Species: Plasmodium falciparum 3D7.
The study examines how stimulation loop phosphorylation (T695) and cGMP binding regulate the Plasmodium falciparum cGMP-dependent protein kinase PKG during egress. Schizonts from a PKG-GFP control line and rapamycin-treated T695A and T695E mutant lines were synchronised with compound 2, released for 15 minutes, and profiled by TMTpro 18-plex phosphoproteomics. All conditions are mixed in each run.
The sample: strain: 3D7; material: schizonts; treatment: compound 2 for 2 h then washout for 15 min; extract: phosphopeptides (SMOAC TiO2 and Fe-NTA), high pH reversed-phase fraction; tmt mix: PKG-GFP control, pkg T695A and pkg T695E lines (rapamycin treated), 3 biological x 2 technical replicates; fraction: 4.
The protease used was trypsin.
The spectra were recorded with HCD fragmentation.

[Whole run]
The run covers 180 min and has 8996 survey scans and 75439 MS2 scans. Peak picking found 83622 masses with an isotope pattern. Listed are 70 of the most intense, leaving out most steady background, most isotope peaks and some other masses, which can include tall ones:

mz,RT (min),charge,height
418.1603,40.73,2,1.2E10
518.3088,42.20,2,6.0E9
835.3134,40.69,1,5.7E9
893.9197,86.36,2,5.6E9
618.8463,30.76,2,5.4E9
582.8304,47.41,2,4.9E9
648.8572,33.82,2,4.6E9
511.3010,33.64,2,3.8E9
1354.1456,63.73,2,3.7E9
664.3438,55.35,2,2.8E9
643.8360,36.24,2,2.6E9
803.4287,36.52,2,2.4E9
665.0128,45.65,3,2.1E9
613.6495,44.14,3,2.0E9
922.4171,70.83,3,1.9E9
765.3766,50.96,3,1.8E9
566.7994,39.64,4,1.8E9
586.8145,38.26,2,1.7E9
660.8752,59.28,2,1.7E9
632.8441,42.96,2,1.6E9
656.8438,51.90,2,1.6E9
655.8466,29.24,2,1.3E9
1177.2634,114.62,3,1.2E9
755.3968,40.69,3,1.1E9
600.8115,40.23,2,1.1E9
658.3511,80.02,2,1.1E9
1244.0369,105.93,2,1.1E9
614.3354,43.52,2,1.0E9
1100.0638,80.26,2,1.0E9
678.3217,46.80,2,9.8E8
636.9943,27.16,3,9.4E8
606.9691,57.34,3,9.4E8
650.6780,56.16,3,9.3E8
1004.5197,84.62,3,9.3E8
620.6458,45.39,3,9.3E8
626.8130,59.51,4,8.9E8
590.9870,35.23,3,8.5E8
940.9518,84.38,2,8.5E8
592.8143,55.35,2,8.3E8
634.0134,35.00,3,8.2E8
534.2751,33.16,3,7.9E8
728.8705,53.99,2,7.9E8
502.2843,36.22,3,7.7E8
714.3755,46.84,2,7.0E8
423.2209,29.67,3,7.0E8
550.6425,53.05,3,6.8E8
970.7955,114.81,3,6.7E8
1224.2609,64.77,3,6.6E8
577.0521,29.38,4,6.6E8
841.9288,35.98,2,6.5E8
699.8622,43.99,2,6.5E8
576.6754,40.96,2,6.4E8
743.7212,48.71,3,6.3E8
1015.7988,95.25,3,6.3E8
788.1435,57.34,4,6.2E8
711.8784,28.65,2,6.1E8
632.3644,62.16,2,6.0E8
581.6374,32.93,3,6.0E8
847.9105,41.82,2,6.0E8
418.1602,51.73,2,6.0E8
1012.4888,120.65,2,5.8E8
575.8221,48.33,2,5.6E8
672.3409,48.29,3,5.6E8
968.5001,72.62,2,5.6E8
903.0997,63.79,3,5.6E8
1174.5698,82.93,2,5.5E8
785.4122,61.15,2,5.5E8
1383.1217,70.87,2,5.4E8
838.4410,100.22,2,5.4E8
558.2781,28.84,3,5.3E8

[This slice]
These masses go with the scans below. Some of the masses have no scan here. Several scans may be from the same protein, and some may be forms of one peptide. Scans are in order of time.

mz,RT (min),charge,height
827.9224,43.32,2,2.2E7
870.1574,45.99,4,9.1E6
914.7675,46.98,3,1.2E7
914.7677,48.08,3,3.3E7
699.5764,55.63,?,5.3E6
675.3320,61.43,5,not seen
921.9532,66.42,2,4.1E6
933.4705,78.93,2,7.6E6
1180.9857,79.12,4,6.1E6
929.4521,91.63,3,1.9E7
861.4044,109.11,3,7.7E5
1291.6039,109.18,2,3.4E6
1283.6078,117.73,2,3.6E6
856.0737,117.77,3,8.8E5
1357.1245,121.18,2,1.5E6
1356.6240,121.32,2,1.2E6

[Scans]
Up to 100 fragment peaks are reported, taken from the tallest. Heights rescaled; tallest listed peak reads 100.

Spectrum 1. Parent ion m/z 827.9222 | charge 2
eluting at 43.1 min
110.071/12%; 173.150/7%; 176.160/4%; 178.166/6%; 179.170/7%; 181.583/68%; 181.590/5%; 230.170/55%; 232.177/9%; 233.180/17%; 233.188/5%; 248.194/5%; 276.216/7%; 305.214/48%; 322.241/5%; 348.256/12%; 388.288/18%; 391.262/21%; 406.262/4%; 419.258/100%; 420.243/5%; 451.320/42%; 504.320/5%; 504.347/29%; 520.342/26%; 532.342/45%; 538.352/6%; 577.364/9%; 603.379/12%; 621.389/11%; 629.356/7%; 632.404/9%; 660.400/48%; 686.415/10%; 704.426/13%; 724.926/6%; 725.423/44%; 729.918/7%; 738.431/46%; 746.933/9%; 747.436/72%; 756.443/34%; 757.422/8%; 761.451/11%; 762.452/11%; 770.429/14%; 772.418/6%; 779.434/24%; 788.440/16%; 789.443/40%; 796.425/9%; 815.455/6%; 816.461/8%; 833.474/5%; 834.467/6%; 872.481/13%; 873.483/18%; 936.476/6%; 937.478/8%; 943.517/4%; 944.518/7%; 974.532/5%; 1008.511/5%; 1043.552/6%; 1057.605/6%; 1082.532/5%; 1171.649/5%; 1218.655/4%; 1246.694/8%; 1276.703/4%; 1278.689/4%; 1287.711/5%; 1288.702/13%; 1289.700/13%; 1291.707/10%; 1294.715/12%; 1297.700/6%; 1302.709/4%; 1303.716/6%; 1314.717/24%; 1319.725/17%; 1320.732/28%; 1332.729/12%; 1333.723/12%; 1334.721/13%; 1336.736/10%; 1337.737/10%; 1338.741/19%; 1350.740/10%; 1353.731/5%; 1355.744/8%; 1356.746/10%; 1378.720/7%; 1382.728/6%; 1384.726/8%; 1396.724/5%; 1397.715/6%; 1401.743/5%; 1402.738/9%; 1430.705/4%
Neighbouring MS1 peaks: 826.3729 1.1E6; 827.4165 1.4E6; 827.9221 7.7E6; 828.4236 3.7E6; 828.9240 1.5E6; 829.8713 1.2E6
Best hit: [+304.2071]-NIQEM[+15.9949]T[+79.9663]SK[+304.2071] - 60%; or [+304.2071]-NIQEM[+15.9949]TS[+79.9663]K[+304.2071] - 40%
From: Putative E3 ubiquitin-protein ligase protein PFF1365c (PFF1365c, C6KTB7)
Peaks accounted for (top candidate): 305.21 whole tag; 391.26 a1; 419.26 b1; 451.32 y1; 504.35 a2; 520.34 y2-H2O; 532.34 b2; 538.35 y2; 621.39 y3-H3PO4; 632.40 a3; 660.40 b3; 761.45 a4; 772.42 b4-NH3; 789.44 b4; 872.48 b5-CH4SO; 936.48 b5

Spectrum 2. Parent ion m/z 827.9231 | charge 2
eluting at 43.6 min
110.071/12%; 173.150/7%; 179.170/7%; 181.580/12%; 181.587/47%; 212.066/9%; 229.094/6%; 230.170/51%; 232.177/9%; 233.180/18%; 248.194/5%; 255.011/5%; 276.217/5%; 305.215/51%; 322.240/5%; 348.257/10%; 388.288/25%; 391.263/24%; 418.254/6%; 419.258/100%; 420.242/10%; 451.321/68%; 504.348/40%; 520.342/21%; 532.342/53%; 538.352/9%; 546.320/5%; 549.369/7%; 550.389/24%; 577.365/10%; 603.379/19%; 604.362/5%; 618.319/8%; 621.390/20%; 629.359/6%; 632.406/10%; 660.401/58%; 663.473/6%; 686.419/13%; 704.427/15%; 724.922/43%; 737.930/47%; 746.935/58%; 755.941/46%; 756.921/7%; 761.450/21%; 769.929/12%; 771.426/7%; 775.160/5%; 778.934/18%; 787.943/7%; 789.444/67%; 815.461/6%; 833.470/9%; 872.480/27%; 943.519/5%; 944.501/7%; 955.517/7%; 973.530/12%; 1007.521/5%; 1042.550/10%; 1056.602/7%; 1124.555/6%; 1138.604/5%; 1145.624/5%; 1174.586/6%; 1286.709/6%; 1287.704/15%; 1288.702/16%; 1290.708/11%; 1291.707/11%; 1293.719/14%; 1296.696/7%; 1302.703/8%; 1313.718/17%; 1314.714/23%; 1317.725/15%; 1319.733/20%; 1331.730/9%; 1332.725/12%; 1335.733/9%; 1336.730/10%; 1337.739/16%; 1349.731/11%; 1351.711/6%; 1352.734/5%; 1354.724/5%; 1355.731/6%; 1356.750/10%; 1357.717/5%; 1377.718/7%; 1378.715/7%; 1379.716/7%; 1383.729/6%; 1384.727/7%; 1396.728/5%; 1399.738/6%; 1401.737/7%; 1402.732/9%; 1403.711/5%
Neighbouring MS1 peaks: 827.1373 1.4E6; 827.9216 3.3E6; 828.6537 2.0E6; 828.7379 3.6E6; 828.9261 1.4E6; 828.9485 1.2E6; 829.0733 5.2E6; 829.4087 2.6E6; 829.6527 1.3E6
Best hit: [+304.2071]-NIQEM[+15.9949]TS[+79.9663]K[+304.2071] - 80%; or [+304.2071]-NIQEM[+15.9949]T[+79.9663]SK[+304.2071] - 20%
From: Putative E3 ubiquitin-protein ligase protein PFF1365c (PFF1365c, C6KTB7)
Peaks accounted for (top candidate): 305.22 whole tag; 391.26 a1; 419.26 b1; 451.32 y1; 504.35 a2; 520.34 y2-H3PO4; 532.34 b2; 618.32 y2; 621.39 y3-H3PO4; 632.41 a3; 660.40 b3; 761.45 a4; 771.43 b4-H2O; 778.93 p-H3PO4++; 789.44 b4; 872.48 b5-CH4SO; 973.53 b6-CH4SO; 1138.60 y7-H3PO4

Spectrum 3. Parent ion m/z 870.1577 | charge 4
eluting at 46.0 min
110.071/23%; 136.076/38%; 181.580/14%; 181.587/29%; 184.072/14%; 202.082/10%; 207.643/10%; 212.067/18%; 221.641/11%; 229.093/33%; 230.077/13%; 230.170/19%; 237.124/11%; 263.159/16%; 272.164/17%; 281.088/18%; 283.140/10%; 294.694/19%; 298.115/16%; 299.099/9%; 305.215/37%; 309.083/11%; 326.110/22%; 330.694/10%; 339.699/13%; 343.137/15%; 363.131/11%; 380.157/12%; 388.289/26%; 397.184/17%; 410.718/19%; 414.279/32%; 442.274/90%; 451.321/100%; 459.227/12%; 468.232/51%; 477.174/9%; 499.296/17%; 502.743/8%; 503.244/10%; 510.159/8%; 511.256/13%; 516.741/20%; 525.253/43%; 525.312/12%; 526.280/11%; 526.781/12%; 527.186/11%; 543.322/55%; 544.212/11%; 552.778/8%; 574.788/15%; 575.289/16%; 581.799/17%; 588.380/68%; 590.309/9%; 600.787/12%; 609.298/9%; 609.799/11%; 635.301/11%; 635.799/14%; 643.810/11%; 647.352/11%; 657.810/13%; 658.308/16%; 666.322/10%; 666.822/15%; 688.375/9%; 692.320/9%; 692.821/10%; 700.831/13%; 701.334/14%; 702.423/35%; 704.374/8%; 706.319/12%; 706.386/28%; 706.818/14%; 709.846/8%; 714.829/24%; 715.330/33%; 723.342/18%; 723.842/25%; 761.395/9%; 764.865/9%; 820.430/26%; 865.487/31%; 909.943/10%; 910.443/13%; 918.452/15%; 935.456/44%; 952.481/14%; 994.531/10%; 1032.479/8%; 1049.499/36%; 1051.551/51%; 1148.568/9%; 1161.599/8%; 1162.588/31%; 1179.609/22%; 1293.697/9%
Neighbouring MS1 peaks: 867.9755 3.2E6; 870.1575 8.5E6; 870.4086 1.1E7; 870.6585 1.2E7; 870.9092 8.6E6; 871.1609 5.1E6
Best hit: [+304.2071]-HTYNDNVS[+79.9663]NNVSNNNNIQGEYNHK[+304.2071] - 99%
From: Putative E3 ubiquitin-protein ligase protein PFF1365c (PFF1365c, C6KTB7)
Peaks accounted for: 110.07 immonium H; 136.08 immonium Y; 184.07 int SN-H2O; 202.08 int SN; 221.64 b1++; 229.09 int NN; 230.08 int ND; 263.16 b2-H2O++; 272.16 b2++; 294.69 y2++; 305.22 whole tag; 343.14 int NNN; 410.72 b4++; 414.28 a1; 442.27 b1; 451.32 y1; 459.23 b5-H2O++; 468.23 b5++; 516.74 b6-NH3++; 525.25 b6++; 525.31 b2-H2O; 526.28 y6++; 526.78 y6++ isotope; 543.32 b2; 574.79 b7++; 575.29 b7++ isotope; 581.80 y7-NH3++; 588.38 y2; 590.31 y7++; 609.30 b8-H3PO4++; 609.80 b8-H3PO4++ isotope; 666.32 b9-H3PO4++; 666.82 b9-H3PO4++ isotope; 688.38 b3-H2O; 702.42 y3; 706.39 b3; 723.34 b10-H3PO4++; 723.84 b10-H3PO4++ isotope; 820.43 b4; 865.49 y4; 909.94 y13-NH3++; 910.44 y13-NH3++ isotope; 918.45 y13++; 935.46 b5; 994.53 y5; 1032.48 b6-NH3; 1049.50 b6; 1051.55 y6; 1148.57 b7; 1161.60 y7-H2O; 1162.59 y7-NH3; 1179.61 y7

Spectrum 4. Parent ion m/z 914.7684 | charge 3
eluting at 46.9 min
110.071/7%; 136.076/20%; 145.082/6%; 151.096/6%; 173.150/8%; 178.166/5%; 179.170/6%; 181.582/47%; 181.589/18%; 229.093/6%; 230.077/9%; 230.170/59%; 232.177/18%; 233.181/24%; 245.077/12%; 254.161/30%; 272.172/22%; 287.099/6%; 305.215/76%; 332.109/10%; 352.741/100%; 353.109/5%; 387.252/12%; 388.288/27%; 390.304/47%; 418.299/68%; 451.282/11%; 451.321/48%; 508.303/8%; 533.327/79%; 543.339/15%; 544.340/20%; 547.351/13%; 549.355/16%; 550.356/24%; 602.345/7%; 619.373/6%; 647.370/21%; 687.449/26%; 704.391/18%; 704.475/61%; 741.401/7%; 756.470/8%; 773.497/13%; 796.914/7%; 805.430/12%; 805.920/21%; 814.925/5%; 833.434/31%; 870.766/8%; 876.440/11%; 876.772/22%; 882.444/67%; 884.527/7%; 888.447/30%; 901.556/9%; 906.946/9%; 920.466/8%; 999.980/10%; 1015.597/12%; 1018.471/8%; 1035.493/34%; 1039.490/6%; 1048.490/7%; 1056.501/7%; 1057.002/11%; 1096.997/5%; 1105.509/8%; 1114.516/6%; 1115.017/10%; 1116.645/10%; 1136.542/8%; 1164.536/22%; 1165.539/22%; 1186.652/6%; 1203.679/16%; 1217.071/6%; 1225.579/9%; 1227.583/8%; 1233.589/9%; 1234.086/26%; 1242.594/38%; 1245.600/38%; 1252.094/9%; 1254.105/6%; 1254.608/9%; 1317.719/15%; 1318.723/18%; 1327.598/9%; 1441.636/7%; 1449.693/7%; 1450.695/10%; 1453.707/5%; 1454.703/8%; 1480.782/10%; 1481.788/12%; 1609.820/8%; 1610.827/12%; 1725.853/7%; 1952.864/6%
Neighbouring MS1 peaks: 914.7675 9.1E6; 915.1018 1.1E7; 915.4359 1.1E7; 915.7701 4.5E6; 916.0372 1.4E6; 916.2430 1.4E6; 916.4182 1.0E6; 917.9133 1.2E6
Best hit: [+304.2071]-IDNGESDEYNSTNQS[+79.9663]PRK[+304.2071] - 99%
From: YrhK domain-containing protein (PF3D7_1437500, Q8IL91)
Peaks accounted for: 136.08 immonium Y; 230.08 int DN; 245.08 int DE; 254.16 int PR; 287.10 int DNG; 305.22 whole tag; 332.11 int ESD; 352.74 y3++; 387.25 y4-H3PO4++; 390.30 a1; 418.30 b1; 451.28 y5-H3PO4++; 451.32 y1; 508.30 y6-H3PO4++; 533.33 b2; 602.35 y8-H3PO4++; 619.37 a3; 647.37 b3; 687.45 y3-NH3; 704.39 b4; 704.48 y3; 773.50 y4-H3PO4; 833.43 b5; 901.56 y5-H3PO4; 920.47 b6; 1015.60 y6-H3PO4; 1018.47 b7-NH3; 1035.49 b7; 1056.50 y16-H3PO4++; 1057.00 y16-H3PO4++ isotope; 1116.65 y7-H3PO4; 1136.54 a8; 1164.54 b8; 1165.54 b8 isotope; 1203.68 y8-H3PO4; 1317.72 y9-H3PO4; 1318.72 y9-H3PO4 isotope; 1327.60 b9; 1441.64 b10; 1480.78 y10-H3PO4; 1481.79 y10-H3PO4 isotope; 1609.82 y11-H3PO4; 1610.83 y11-H3PO4 isotope

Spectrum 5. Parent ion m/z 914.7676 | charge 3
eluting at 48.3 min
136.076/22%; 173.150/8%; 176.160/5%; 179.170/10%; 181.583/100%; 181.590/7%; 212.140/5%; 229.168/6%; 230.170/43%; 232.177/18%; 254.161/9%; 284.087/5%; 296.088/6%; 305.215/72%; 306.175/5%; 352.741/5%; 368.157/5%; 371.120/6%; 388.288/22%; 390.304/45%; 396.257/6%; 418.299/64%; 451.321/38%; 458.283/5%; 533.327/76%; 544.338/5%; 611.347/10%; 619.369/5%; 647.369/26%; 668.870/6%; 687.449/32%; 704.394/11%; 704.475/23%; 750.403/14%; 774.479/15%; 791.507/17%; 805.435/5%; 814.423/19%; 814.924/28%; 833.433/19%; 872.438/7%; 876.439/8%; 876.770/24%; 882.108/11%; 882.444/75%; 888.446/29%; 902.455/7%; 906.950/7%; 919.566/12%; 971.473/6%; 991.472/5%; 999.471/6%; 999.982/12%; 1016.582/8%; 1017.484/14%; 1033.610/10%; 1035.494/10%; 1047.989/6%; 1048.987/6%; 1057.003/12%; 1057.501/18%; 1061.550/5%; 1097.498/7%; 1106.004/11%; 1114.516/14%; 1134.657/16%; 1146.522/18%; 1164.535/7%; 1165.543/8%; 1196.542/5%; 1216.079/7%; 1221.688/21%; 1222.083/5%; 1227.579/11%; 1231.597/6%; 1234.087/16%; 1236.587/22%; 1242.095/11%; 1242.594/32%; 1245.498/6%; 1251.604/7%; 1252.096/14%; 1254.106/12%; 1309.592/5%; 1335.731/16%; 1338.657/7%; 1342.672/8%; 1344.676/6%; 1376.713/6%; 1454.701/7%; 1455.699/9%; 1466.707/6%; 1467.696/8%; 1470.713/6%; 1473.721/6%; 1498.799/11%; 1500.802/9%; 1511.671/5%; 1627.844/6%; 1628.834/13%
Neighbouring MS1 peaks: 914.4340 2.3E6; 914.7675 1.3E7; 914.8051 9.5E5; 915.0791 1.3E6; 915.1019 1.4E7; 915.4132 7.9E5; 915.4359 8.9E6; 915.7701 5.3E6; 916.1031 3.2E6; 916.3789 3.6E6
Same precursor as scan 4. A modification may sit on another residue here, which would move the fragments between the two sites. Shared peaks include that scan's b1, b2, b3, b4, b5, y1, y3 and y3++.
Best hit: [+304.2071]-IDNGES[+79.9663]DEYNSTNQSPRK[+304.2071] - 99%
From: YrhK domain-containing protein (PF3D7_1437500, Q8IL91)
Peaks accounted for: 136.08 immonium Y; 305.22 whole tag; 352.74 y3++; 390.30 a1; 396.26 y4++; 418.30 b1; 451.32 y1; 533.33 b2; 611.35 y8++; 619.37 a3; 647.37 b3; 687.45 y3-NH3; 704.39 b4; 704.48 y3; 774.48 y4-NH3; 791.51 y4; 805.44 a5; 814.42 y11++; 814.92 y11++ isotope; 833.43 b5; 882.11 p-H3PO4+++; 902.46 b6-H3PO4; 919.57 y5; 999.47 y15-H3PO4++; 1016.58 y6-NH3; 1017.48 b7-H3PO4; 1033.61 y6; 1097.50 b17-H3PO4++; 1134.66 y7; 1146.52 b8-H3PO4; 1221.69 y8; 1309.59 b9-H3PO4; 1335.73 y9; 1498.80 y10; 1627.84 y11

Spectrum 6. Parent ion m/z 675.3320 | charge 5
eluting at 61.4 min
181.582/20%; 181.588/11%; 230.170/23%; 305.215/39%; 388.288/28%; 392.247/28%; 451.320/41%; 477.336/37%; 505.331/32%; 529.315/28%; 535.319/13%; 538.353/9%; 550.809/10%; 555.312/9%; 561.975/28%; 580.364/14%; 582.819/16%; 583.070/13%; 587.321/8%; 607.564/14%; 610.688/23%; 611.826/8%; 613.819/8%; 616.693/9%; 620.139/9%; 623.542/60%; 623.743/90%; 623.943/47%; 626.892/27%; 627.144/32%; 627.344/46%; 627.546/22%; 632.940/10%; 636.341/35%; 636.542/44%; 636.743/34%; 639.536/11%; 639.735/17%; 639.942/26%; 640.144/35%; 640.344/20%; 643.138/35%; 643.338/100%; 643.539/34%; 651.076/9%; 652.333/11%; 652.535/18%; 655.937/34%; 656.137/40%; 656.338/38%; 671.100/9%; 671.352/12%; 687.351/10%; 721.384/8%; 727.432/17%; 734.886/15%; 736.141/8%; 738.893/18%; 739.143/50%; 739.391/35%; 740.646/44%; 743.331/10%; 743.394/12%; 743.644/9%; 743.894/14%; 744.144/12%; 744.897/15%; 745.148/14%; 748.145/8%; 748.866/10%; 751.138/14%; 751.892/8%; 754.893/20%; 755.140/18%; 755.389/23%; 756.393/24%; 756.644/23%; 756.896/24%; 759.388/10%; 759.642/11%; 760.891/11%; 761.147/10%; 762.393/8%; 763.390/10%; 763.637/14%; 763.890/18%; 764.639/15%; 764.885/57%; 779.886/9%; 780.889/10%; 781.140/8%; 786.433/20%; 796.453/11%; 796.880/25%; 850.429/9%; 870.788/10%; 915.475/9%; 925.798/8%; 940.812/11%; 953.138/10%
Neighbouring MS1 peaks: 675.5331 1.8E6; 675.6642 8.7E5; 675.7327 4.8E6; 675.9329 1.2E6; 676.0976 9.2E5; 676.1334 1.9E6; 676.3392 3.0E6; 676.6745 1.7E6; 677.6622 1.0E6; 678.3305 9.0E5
Best hit: no peptide assigned

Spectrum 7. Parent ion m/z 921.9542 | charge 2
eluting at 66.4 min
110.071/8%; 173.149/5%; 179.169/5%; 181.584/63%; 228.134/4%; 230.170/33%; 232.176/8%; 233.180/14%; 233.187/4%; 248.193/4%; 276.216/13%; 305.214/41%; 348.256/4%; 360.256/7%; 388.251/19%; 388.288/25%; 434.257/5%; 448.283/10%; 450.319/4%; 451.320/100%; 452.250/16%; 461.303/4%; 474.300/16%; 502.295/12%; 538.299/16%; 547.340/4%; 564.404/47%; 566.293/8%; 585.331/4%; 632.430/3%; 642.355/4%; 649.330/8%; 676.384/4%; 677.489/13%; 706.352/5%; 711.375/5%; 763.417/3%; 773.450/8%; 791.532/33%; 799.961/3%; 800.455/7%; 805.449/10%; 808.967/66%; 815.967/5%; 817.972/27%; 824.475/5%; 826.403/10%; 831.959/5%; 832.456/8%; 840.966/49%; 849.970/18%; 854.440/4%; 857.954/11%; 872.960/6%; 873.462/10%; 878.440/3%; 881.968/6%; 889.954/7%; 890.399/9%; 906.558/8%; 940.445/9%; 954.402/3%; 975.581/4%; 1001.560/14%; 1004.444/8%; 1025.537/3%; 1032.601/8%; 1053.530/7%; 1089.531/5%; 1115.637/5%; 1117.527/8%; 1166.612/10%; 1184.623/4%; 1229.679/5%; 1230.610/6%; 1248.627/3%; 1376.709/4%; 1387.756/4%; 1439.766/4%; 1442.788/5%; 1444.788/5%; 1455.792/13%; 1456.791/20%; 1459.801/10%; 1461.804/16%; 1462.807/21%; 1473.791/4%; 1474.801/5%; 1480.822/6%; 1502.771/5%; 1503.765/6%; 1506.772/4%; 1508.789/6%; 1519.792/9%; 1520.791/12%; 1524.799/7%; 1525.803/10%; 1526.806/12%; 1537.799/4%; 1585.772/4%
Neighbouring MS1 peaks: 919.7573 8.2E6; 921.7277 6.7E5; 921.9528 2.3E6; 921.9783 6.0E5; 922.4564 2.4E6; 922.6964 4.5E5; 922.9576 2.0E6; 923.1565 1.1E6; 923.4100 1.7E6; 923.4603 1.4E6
Best hit: [+304.2071]-M[+15.9949]NM[+15.9949]GS[+79.9663]DNILK[+304.2071] - 99%
From: Putative E3 ubiquitin-protein ligase protein PFF1365c (PFF1365c, C6KTB7)
Peaks accounted for: 305.21 whole tag; 451.32 y1; 452.25 b1; 502.30 b2-CH4SO; 538.30 a2; 564.40 y2; 566.29 b2; 649.33 b3-CH4SO; 677.49 y3; 706.35 b4-CH4SO; 791.53 y4; 872.96 p-H3PO4++; 873.46 p-H3PO4++ isotope; 889.95 p-CH4SO++; 906.56 y5; 954.40 b6-H3PO4; 975.58 y6-H3PO4; 1032.60 y7-H3PO4

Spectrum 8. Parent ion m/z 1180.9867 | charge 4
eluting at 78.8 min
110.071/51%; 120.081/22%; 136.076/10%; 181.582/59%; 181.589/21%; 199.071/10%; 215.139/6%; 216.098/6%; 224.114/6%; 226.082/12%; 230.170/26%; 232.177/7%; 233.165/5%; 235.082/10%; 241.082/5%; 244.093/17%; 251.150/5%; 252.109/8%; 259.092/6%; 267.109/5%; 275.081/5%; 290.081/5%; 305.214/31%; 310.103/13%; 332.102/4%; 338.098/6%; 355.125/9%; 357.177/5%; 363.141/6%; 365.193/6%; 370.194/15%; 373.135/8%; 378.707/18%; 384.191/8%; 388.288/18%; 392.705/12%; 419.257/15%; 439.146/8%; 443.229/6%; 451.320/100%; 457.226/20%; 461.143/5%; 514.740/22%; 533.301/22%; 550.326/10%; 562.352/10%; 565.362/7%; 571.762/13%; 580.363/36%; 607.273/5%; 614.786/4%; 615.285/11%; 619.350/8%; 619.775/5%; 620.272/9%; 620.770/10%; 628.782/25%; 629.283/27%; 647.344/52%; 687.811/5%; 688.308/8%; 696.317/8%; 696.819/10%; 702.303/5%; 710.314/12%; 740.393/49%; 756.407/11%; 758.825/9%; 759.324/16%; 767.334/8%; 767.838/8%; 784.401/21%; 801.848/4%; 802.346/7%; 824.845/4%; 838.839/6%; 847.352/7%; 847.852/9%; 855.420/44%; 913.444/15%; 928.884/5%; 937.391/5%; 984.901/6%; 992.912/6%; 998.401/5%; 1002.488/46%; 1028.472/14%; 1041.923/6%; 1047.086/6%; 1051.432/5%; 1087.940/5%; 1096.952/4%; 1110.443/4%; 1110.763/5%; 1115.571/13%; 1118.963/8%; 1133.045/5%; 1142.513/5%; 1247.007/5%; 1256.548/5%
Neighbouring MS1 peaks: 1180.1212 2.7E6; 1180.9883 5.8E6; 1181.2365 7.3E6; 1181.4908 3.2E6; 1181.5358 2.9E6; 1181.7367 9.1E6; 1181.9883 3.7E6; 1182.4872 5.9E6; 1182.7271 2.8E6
Best hit: [+304.2071]-NNNHEDNNYNC[+57.0215]YQNHLC[+57.0215]GNES[+79.9663]EEENEIFDC[+57.0215]EK[+304.2071] - 98%
From: Putative E3 ubiquitin-protein ligase protein PFF1365c (PFF1365c, C6KTB7)
Peaks accounted for: 110.07 immonium H; 120.08 immonium F; 136.08 immonium Y; 216.10 int NE-CO; 224.11 int NH-CO; 226.08 int NE-H2O; 241.08 int EE-H2O; 244.09 int NE; 251.15 int HL; 252.11 int NH; 259.09 int EE; 267.11 int HE; 275.08 int NC[+57.0215]; 290.08 int C[+57.0215]E; 305.21 whole tag; 332.10 int C[+57.0215]GN; 355.13 int EEN-H2O; 357.18 int NEI; 365.19 int NHL; 373.14 int EEN; 384.19 b4-NH3++; 392.71 b4++; 419.26 b1; 451.32 y1; 457.23 b5++; 461.14 int C[+57.0215]GNE; 514.74 b6++; 533.30 b2; 562.35 y2-H2O; 571.76 b7++; 580.36 y2; 619.35 a3; 619.78 b8-H2O++; 620.27 b8-NH3++; 620.77 b8-NH3++ isotope; 628.78 b8++; 629.28 b8++ isotope; 647.34 b3; 710.31 b9++; 740.39 y3; 756.41 a4; 758.83 b10-NH3++; 759.32 b10-NH3++ isotope; 767.33 b10++; 767.84 b10++ isotope; 784.40 b4; 838.84 b11-NH3++; 847.35 b11++; 847.85 b11++ isotope; 855.42 y4; 913.44 b5; 928.88 b12++; 992.91 b13++; 1002.49 y5; 1028.47 b6; 1115.57 y6; 1142.51 b7; 1256.55 b8

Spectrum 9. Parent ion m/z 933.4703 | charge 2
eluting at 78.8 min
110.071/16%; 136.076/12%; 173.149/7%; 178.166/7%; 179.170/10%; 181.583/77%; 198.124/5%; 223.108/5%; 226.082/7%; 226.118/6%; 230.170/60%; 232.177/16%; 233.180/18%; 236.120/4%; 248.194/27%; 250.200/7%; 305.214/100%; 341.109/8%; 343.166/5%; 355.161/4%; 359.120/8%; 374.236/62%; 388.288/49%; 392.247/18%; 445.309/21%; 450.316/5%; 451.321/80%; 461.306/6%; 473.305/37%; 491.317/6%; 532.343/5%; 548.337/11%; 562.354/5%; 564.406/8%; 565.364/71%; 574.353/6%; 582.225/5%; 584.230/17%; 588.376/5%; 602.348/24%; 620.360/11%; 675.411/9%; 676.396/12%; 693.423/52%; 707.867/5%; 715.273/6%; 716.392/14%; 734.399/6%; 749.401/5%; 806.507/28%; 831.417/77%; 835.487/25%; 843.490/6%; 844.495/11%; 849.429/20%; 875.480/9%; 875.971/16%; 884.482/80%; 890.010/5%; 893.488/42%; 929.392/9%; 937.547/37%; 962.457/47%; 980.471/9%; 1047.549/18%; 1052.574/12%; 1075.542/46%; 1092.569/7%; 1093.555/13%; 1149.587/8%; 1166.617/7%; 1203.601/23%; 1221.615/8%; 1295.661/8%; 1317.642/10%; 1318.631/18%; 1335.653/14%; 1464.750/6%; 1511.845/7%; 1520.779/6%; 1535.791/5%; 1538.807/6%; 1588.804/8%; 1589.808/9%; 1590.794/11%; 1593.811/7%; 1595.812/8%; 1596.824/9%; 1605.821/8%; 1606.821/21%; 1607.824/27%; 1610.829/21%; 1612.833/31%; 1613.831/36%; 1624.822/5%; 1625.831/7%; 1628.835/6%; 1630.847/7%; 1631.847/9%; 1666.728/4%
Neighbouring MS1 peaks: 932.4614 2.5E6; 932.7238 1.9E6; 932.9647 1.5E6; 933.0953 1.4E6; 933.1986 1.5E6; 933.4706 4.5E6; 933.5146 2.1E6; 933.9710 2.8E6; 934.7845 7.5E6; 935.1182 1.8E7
Best hit: [+304.2071]-S[+79.9663]VENDMLQNK[+304.2071] - 99%
From: O-phosphoseryl-tRNA(Sec) selenium transferase (PF3D7_1205100, Q8I5Z4)
Peaks accounted for: 305.21 whole tag; 341.11 int END-H2O; 359.12 int END; 451.32 y1; 473.31 b2-H3PO4; 548.34 y2-NH3; 565.36 y2; 602.35 b3-H3PO4; 675.41 y3-H2O; 676.40 y3-NH3; 693.42 y3; 716.39 b4-H3PO4; 806.51 y4; 831.42 b5-H3PO4; 884.48 p-H3PO4++; 929.39 b5; 937.55 y5; 962.46 b6-H3PO4; 1052.57 y6; 1075.54 b7-H3PO4; 1149.59 y7-NH3; 1166.62 y7; 1203.60 b8-H3PO4; 1295.66 y8; 1317.64 b9-H3PO4

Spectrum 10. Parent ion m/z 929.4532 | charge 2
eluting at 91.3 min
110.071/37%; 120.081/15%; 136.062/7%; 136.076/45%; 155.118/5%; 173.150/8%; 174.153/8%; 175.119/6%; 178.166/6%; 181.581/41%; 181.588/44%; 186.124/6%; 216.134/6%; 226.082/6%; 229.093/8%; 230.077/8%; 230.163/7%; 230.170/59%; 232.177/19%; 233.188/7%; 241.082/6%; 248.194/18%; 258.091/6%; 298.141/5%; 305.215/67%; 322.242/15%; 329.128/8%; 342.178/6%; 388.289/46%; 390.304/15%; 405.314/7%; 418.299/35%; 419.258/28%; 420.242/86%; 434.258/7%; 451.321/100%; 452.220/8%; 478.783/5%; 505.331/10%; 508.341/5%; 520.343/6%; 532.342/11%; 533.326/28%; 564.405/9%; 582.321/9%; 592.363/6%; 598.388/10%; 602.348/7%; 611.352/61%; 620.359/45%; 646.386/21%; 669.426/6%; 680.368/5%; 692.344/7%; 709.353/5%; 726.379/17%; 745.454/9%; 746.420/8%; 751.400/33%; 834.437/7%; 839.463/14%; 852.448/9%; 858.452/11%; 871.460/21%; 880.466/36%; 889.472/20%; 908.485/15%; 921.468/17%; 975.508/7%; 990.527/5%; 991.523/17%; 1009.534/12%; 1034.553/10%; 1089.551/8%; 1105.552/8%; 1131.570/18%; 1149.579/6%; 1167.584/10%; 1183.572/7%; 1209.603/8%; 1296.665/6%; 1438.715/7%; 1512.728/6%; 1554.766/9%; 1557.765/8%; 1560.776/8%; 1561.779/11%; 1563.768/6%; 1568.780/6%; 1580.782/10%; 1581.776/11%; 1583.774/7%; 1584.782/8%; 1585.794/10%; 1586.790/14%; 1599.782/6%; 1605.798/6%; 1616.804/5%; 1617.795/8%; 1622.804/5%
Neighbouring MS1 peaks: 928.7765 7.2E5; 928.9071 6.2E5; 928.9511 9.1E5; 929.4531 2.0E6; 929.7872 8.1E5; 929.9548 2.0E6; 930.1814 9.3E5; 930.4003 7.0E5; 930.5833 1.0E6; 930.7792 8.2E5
Best hit: [+304.2071]-DLSMTS[+79.9663]LDC[+57.0215]K[+304.2071] - 98%
From: Putative E3 ubiquitin-protein ligase protein PFF1365c (PFF1365c, C6KTB7)
Peaks accounted for: 305.22 whole tag; 420.24 b1; 451.32 y1; 505.33 a2; 533.33 b2; 592.36 a3; 602.35 b3-H2O; 611.35 y2; 620.36 b3; 709.35 y3-NH3; 726.38 y3; 751.40 b4; 834.44 b5-H2O; 839.46 y4; 852.45 b5; 880.47 p-H3PO4++; 908.49 y5-H3PO4; 921.47 b6-H3PO4; 1009.53 y6-H3PO4; 1034.55 b7-H3PO4; 1149.58 b8-H3PO4

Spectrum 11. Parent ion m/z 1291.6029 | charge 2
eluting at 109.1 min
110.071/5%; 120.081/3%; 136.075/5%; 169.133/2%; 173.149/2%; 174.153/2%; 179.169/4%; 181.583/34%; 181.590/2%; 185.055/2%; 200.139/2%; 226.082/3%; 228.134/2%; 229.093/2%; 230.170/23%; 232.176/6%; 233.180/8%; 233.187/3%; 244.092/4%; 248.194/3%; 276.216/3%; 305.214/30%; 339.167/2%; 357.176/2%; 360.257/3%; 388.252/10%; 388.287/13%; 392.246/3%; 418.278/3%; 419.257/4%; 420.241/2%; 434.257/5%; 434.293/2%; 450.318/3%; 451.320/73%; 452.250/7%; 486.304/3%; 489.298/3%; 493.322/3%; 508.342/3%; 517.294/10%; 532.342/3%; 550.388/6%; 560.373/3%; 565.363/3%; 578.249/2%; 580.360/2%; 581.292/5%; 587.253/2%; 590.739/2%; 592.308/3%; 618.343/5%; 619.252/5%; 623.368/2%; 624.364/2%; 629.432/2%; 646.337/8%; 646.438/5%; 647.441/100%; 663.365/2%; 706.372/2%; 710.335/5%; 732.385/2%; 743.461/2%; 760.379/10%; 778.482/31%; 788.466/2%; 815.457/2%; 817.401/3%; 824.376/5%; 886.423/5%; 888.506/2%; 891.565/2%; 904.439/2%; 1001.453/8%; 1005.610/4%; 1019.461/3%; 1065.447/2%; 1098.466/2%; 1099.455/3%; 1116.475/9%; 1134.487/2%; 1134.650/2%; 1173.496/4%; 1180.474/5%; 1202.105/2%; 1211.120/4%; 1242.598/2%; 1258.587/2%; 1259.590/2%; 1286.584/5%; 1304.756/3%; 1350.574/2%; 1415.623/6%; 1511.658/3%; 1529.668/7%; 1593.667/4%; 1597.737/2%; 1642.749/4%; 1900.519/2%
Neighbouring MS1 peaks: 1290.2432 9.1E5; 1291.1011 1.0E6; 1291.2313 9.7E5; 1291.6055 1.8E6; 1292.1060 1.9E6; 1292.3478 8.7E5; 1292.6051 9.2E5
Best hit: [+304.2071]-M[+15.9949]EENGS[+79.9663]DDGLENIMPVK[+304.2071] - 99%
From: Putative E3 ubiquitin-protein ligase protein PFF1365c (PFF1365c, C6KTB7)
Peaks accounted for: 200.14 int NI-CO; 226.08 int EN-H2O; 228.13 int NI; 244.09 int EN; 305.21 whole tag; 339.17 int LEN-H2O; 357.18 int LEN; 434.29 y1-NH3; 451.32 y1; 452.25 b1; 517.29 b2-CH4SO; 550.39 y2; 581.29 b2; 629.43 y3-H2O; 646.34 b3-CH4SO; 647.44 y3; 710.34 b3; 760.38 b4-CH4SO; 778.48 y4; 817.40 b5-CH4SO; 824.38 b4; 891.57 y5; 1001.45 y15++; 1005.61 y6; 1065.45 b7-H3PO4; 1134.65 y7; 1180.47 b8-H3PO4; 1304.76 y9; 1350.57 b10-H3PO4; 1593.67 b12-H3PO4

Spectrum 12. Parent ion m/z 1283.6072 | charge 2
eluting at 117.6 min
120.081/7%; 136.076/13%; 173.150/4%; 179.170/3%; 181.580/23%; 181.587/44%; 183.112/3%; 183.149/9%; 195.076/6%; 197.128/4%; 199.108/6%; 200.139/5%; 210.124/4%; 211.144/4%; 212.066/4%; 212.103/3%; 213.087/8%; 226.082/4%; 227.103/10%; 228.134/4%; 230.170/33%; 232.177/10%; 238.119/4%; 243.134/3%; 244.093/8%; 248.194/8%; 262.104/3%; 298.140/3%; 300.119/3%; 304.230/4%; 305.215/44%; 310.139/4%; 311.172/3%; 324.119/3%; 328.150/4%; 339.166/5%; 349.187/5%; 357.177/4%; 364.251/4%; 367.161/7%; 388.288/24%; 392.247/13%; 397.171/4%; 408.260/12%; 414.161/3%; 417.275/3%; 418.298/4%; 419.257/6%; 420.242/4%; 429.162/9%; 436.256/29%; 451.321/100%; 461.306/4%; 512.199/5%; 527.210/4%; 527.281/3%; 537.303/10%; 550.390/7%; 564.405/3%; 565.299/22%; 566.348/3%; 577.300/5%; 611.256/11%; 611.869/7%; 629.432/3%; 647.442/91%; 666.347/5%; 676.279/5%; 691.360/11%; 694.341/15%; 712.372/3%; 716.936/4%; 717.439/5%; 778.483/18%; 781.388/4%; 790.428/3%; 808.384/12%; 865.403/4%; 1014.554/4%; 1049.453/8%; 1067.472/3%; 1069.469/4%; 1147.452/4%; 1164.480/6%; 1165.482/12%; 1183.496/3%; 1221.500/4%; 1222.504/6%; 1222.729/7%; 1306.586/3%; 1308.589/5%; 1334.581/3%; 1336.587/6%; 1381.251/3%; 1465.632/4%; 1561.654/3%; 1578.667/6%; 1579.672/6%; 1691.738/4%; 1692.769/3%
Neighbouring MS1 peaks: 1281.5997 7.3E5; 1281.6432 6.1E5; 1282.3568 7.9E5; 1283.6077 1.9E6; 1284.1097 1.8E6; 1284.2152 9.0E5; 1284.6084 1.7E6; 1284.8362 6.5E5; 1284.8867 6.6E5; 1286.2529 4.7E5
Compared with scan 11, this peptide measures about 15.99 Da lighter. The peaks in common include that scan's y1, y2, y3 and y4. Moved by the same mass: that scan's b1 to 436.26, b2 to 565.30, b3 to 694.34, b4 to 808.38.
Best hit: [+304.2071]-MEENGS[+79.9663]DDGLENIMPVK[+304.2071] - 99%
From: Putative E3 ubiquitin-protein ligase protein PFF1365c (PFF1365c, C6KTB7)
Peaks accounted for: 305.22 whole tag; 339.17 int LEN-H2O; 357.18 int LEN; 408.26 a1; 436.26 b1; 451.32 y1; 537.30 a2; 550.39 y2; 565.30 b2; 629.43 y3-H2O; 647.44 y3; 666.35 a3; 694.34 b3; 778.48 y4; 808.38 b4; 865.40 b5; 1049.45 b7-H3PO4; 1164.48 b8-H3PO4; 1221.50 b9-H3PO4; 1222.50 b9-H3PO4 isotope; 1334.58 b10-H3PO4

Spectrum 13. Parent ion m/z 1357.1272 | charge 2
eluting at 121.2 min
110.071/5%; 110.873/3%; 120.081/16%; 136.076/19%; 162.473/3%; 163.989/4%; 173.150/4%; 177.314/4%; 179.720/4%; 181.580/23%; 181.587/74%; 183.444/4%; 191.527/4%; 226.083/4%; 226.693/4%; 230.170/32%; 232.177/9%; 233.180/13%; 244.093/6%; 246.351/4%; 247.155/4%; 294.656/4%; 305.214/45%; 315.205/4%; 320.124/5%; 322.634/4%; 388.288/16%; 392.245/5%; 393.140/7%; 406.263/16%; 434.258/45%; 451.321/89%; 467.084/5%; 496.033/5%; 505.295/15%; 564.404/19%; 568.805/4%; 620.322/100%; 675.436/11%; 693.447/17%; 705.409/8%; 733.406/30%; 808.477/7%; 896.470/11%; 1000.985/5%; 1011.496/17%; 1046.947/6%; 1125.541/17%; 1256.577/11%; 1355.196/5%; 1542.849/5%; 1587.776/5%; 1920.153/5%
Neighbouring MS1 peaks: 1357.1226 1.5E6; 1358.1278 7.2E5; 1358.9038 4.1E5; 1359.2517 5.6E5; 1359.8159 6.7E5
Best hit: [+304.2071]-EADIYDNMYS[+79.9663]NGFDEIK[+304.2071] as its M+1 isotope - 65%; or [+304.2071]-EADIYDNMY[+79.9663]SNGFDEIK[+304.2071] as its M+1 isotope - 30%
From: O-phosphoseryl-tRNA(Sec) selenium transferase (PF3D7_1205100, Q8I5Z4)
Peaks accounted for (top candidate): 120.08 immonium F; 136.08 immonium Y; 305.21 whole tag; 320.12 int GFD; 393.14 int YDN; 406.26 a1; 434.26 b1; 451.32 y1; 505.30 b2; 564.40 y2; 620.32 b3; 675.44 y3-H2O; 693.45 y3; 705.41 a4; 733.41 b4; 808.48 y4; 896.47 b5; 1011.50 b6; 1125.54 b7; 1256.58 b8

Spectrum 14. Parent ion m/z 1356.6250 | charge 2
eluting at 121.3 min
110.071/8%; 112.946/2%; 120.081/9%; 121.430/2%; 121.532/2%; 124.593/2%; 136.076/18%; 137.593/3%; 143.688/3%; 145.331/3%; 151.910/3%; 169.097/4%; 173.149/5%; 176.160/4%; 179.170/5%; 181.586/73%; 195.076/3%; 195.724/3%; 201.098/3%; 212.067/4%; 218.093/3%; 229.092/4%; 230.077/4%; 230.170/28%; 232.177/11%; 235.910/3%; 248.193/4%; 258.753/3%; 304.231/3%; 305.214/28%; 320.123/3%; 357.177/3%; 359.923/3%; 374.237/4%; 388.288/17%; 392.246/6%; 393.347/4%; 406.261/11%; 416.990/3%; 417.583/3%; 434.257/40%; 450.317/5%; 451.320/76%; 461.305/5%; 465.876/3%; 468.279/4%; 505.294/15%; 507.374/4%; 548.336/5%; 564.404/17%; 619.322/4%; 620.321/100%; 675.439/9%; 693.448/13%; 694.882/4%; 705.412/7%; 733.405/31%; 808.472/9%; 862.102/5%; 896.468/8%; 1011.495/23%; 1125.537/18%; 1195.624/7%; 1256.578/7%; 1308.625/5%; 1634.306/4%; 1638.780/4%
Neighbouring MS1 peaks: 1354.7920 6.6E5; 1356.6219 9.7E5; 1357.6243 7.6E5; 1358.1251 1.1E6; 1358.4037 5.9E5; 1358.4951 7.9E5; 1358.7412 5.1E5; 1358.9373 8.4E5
Best hit: [+304.2071]-EADIYDNMYS[+79.9663]NGFDEIK[+304.2071] - 95%
From: O-phosphoseryl-tRNA(Sec) selenium transferase (PF3D7_1205100, Q8I5Z4)
Peaks accounted for: 120.08 immonium F; 136.08 immonium Y; 230.08 int DN; 305.21 whole tag; 320.12 int GFD; 406.26 a1; 434.26 b1; 451.32 y1; 505.29 b2; 564.40 y2; 620.32 b3; 675.44 y3-H2O; 693.45 y3; 705.41 a4; 733.41 b4; 808.47 y4; 896.47 b5; 1011.50 b6; 1125.54 b7; 1195.62 y8-H3PO4; 1256.58 b8

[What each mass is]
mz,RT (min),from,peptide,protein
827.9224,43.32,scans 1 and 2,[+304.2071]-NIQEM[+15.9949]TS[+79.9663]K[+304.2071] (site uncertain),PFF1365c
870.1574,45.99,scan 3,[+304.2071]-HTYNDNVS[+79.9663]NNVSNNNNIQGEYNHK[+304.2071],PFF1365c
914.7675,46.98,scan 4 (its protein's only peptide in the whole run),[+304.2071]-IDNGESDEYNSTNQS[+79.9663]PRK[+304.2071],YrhK domain-containing protein (Q8IL91) (rests on one peptide)
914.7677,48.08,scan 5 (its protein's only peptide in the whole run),[+304.2071]-IDNGES[+79.9663]DEYNSTNQSPRK[+304.2071],YrhK domain-containing protein (Q8IL91) (rests on one peptide)
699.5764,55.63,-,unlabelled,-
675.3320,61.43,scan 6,unlabelled,-
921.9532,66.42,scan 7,[+304.2071]-M[+15.9949]NM[+15.9949]GS[+79.9663]DNILK[+304.2071],PFF1365c
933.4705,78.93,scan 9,[+304.2071]-S[+79.9663]VENDMLQNK[+304.2071],O-phosphoseryl-tRNA(Sec) selenium transferase (Q8I5Z4)
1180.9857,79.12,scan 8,[+304.2071]-NNNHEDNNYNC[+57.0215]YQNHLC[+57.0215]GNES[+79.9663]EEENEIFDC[+57.0215]EK[+304.2071],PFF1365c
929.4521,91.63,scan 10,[+304.2071]-DLSMTS[+79.9663]LDC[+57.0215]K[+304.2071],PFF1365c
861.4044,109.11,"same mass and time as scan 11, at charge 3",[+304.2071]-M[+15.9949]EENGS[+79.9663]DDGLENIMPVK[+304.2071],PFF1365c
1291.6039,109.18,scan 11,[+304.2071]-M[+15.9949]EENGS[+79.9663]DDGLENIMPVK[+304.2071],PFF1365c
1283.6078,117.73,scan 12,[+304.2071]-MEENGS[+79.9663]DDGLENIMPVK[+304.2071],PFF1365c
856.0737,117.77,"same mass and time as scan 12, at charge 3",[+304.2071]-MEENGS[+79.9663]DDGLENIMPVK[+304.2071],PFF1365c
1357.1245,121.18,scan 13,[+304.2071]-EADIYDNMYS[+79.9663]NGFDEIK[+304.2071] as its M+1 isotope (site uncertain),O-phosphoseryl-tRNA(Sec) selenium transferase (Q8I5Z4)
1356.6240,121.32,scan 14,[+304.2071]-EADIYDNMYS[+79.9663]NGFDEIK[+304.2071],O-phosphoseryl-tRNA(Sec) selenium transferase (Q8I5Z4)

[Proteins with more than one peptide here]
- Scans 1, 2, 3, 7, 8, 10, 11 and 12: 6 peptides of Putative E3 ubiquitin-protein ligase protein PFF1365c (PFF1365c, C6KTB7). These scans cover residues 8839-8848, 9019-9042, 9500-9531, 9759-9775, 9793-9802 and 9827-9834 of its 10287 residues.
- Scans 9, 13 and 14: 2 peptides of O-phosphoseryl-tRNA(Sec) selenium transferase (PF3D7_1205100, Q8I5Z4). These scans cover residues 466-492 of its 578 residues.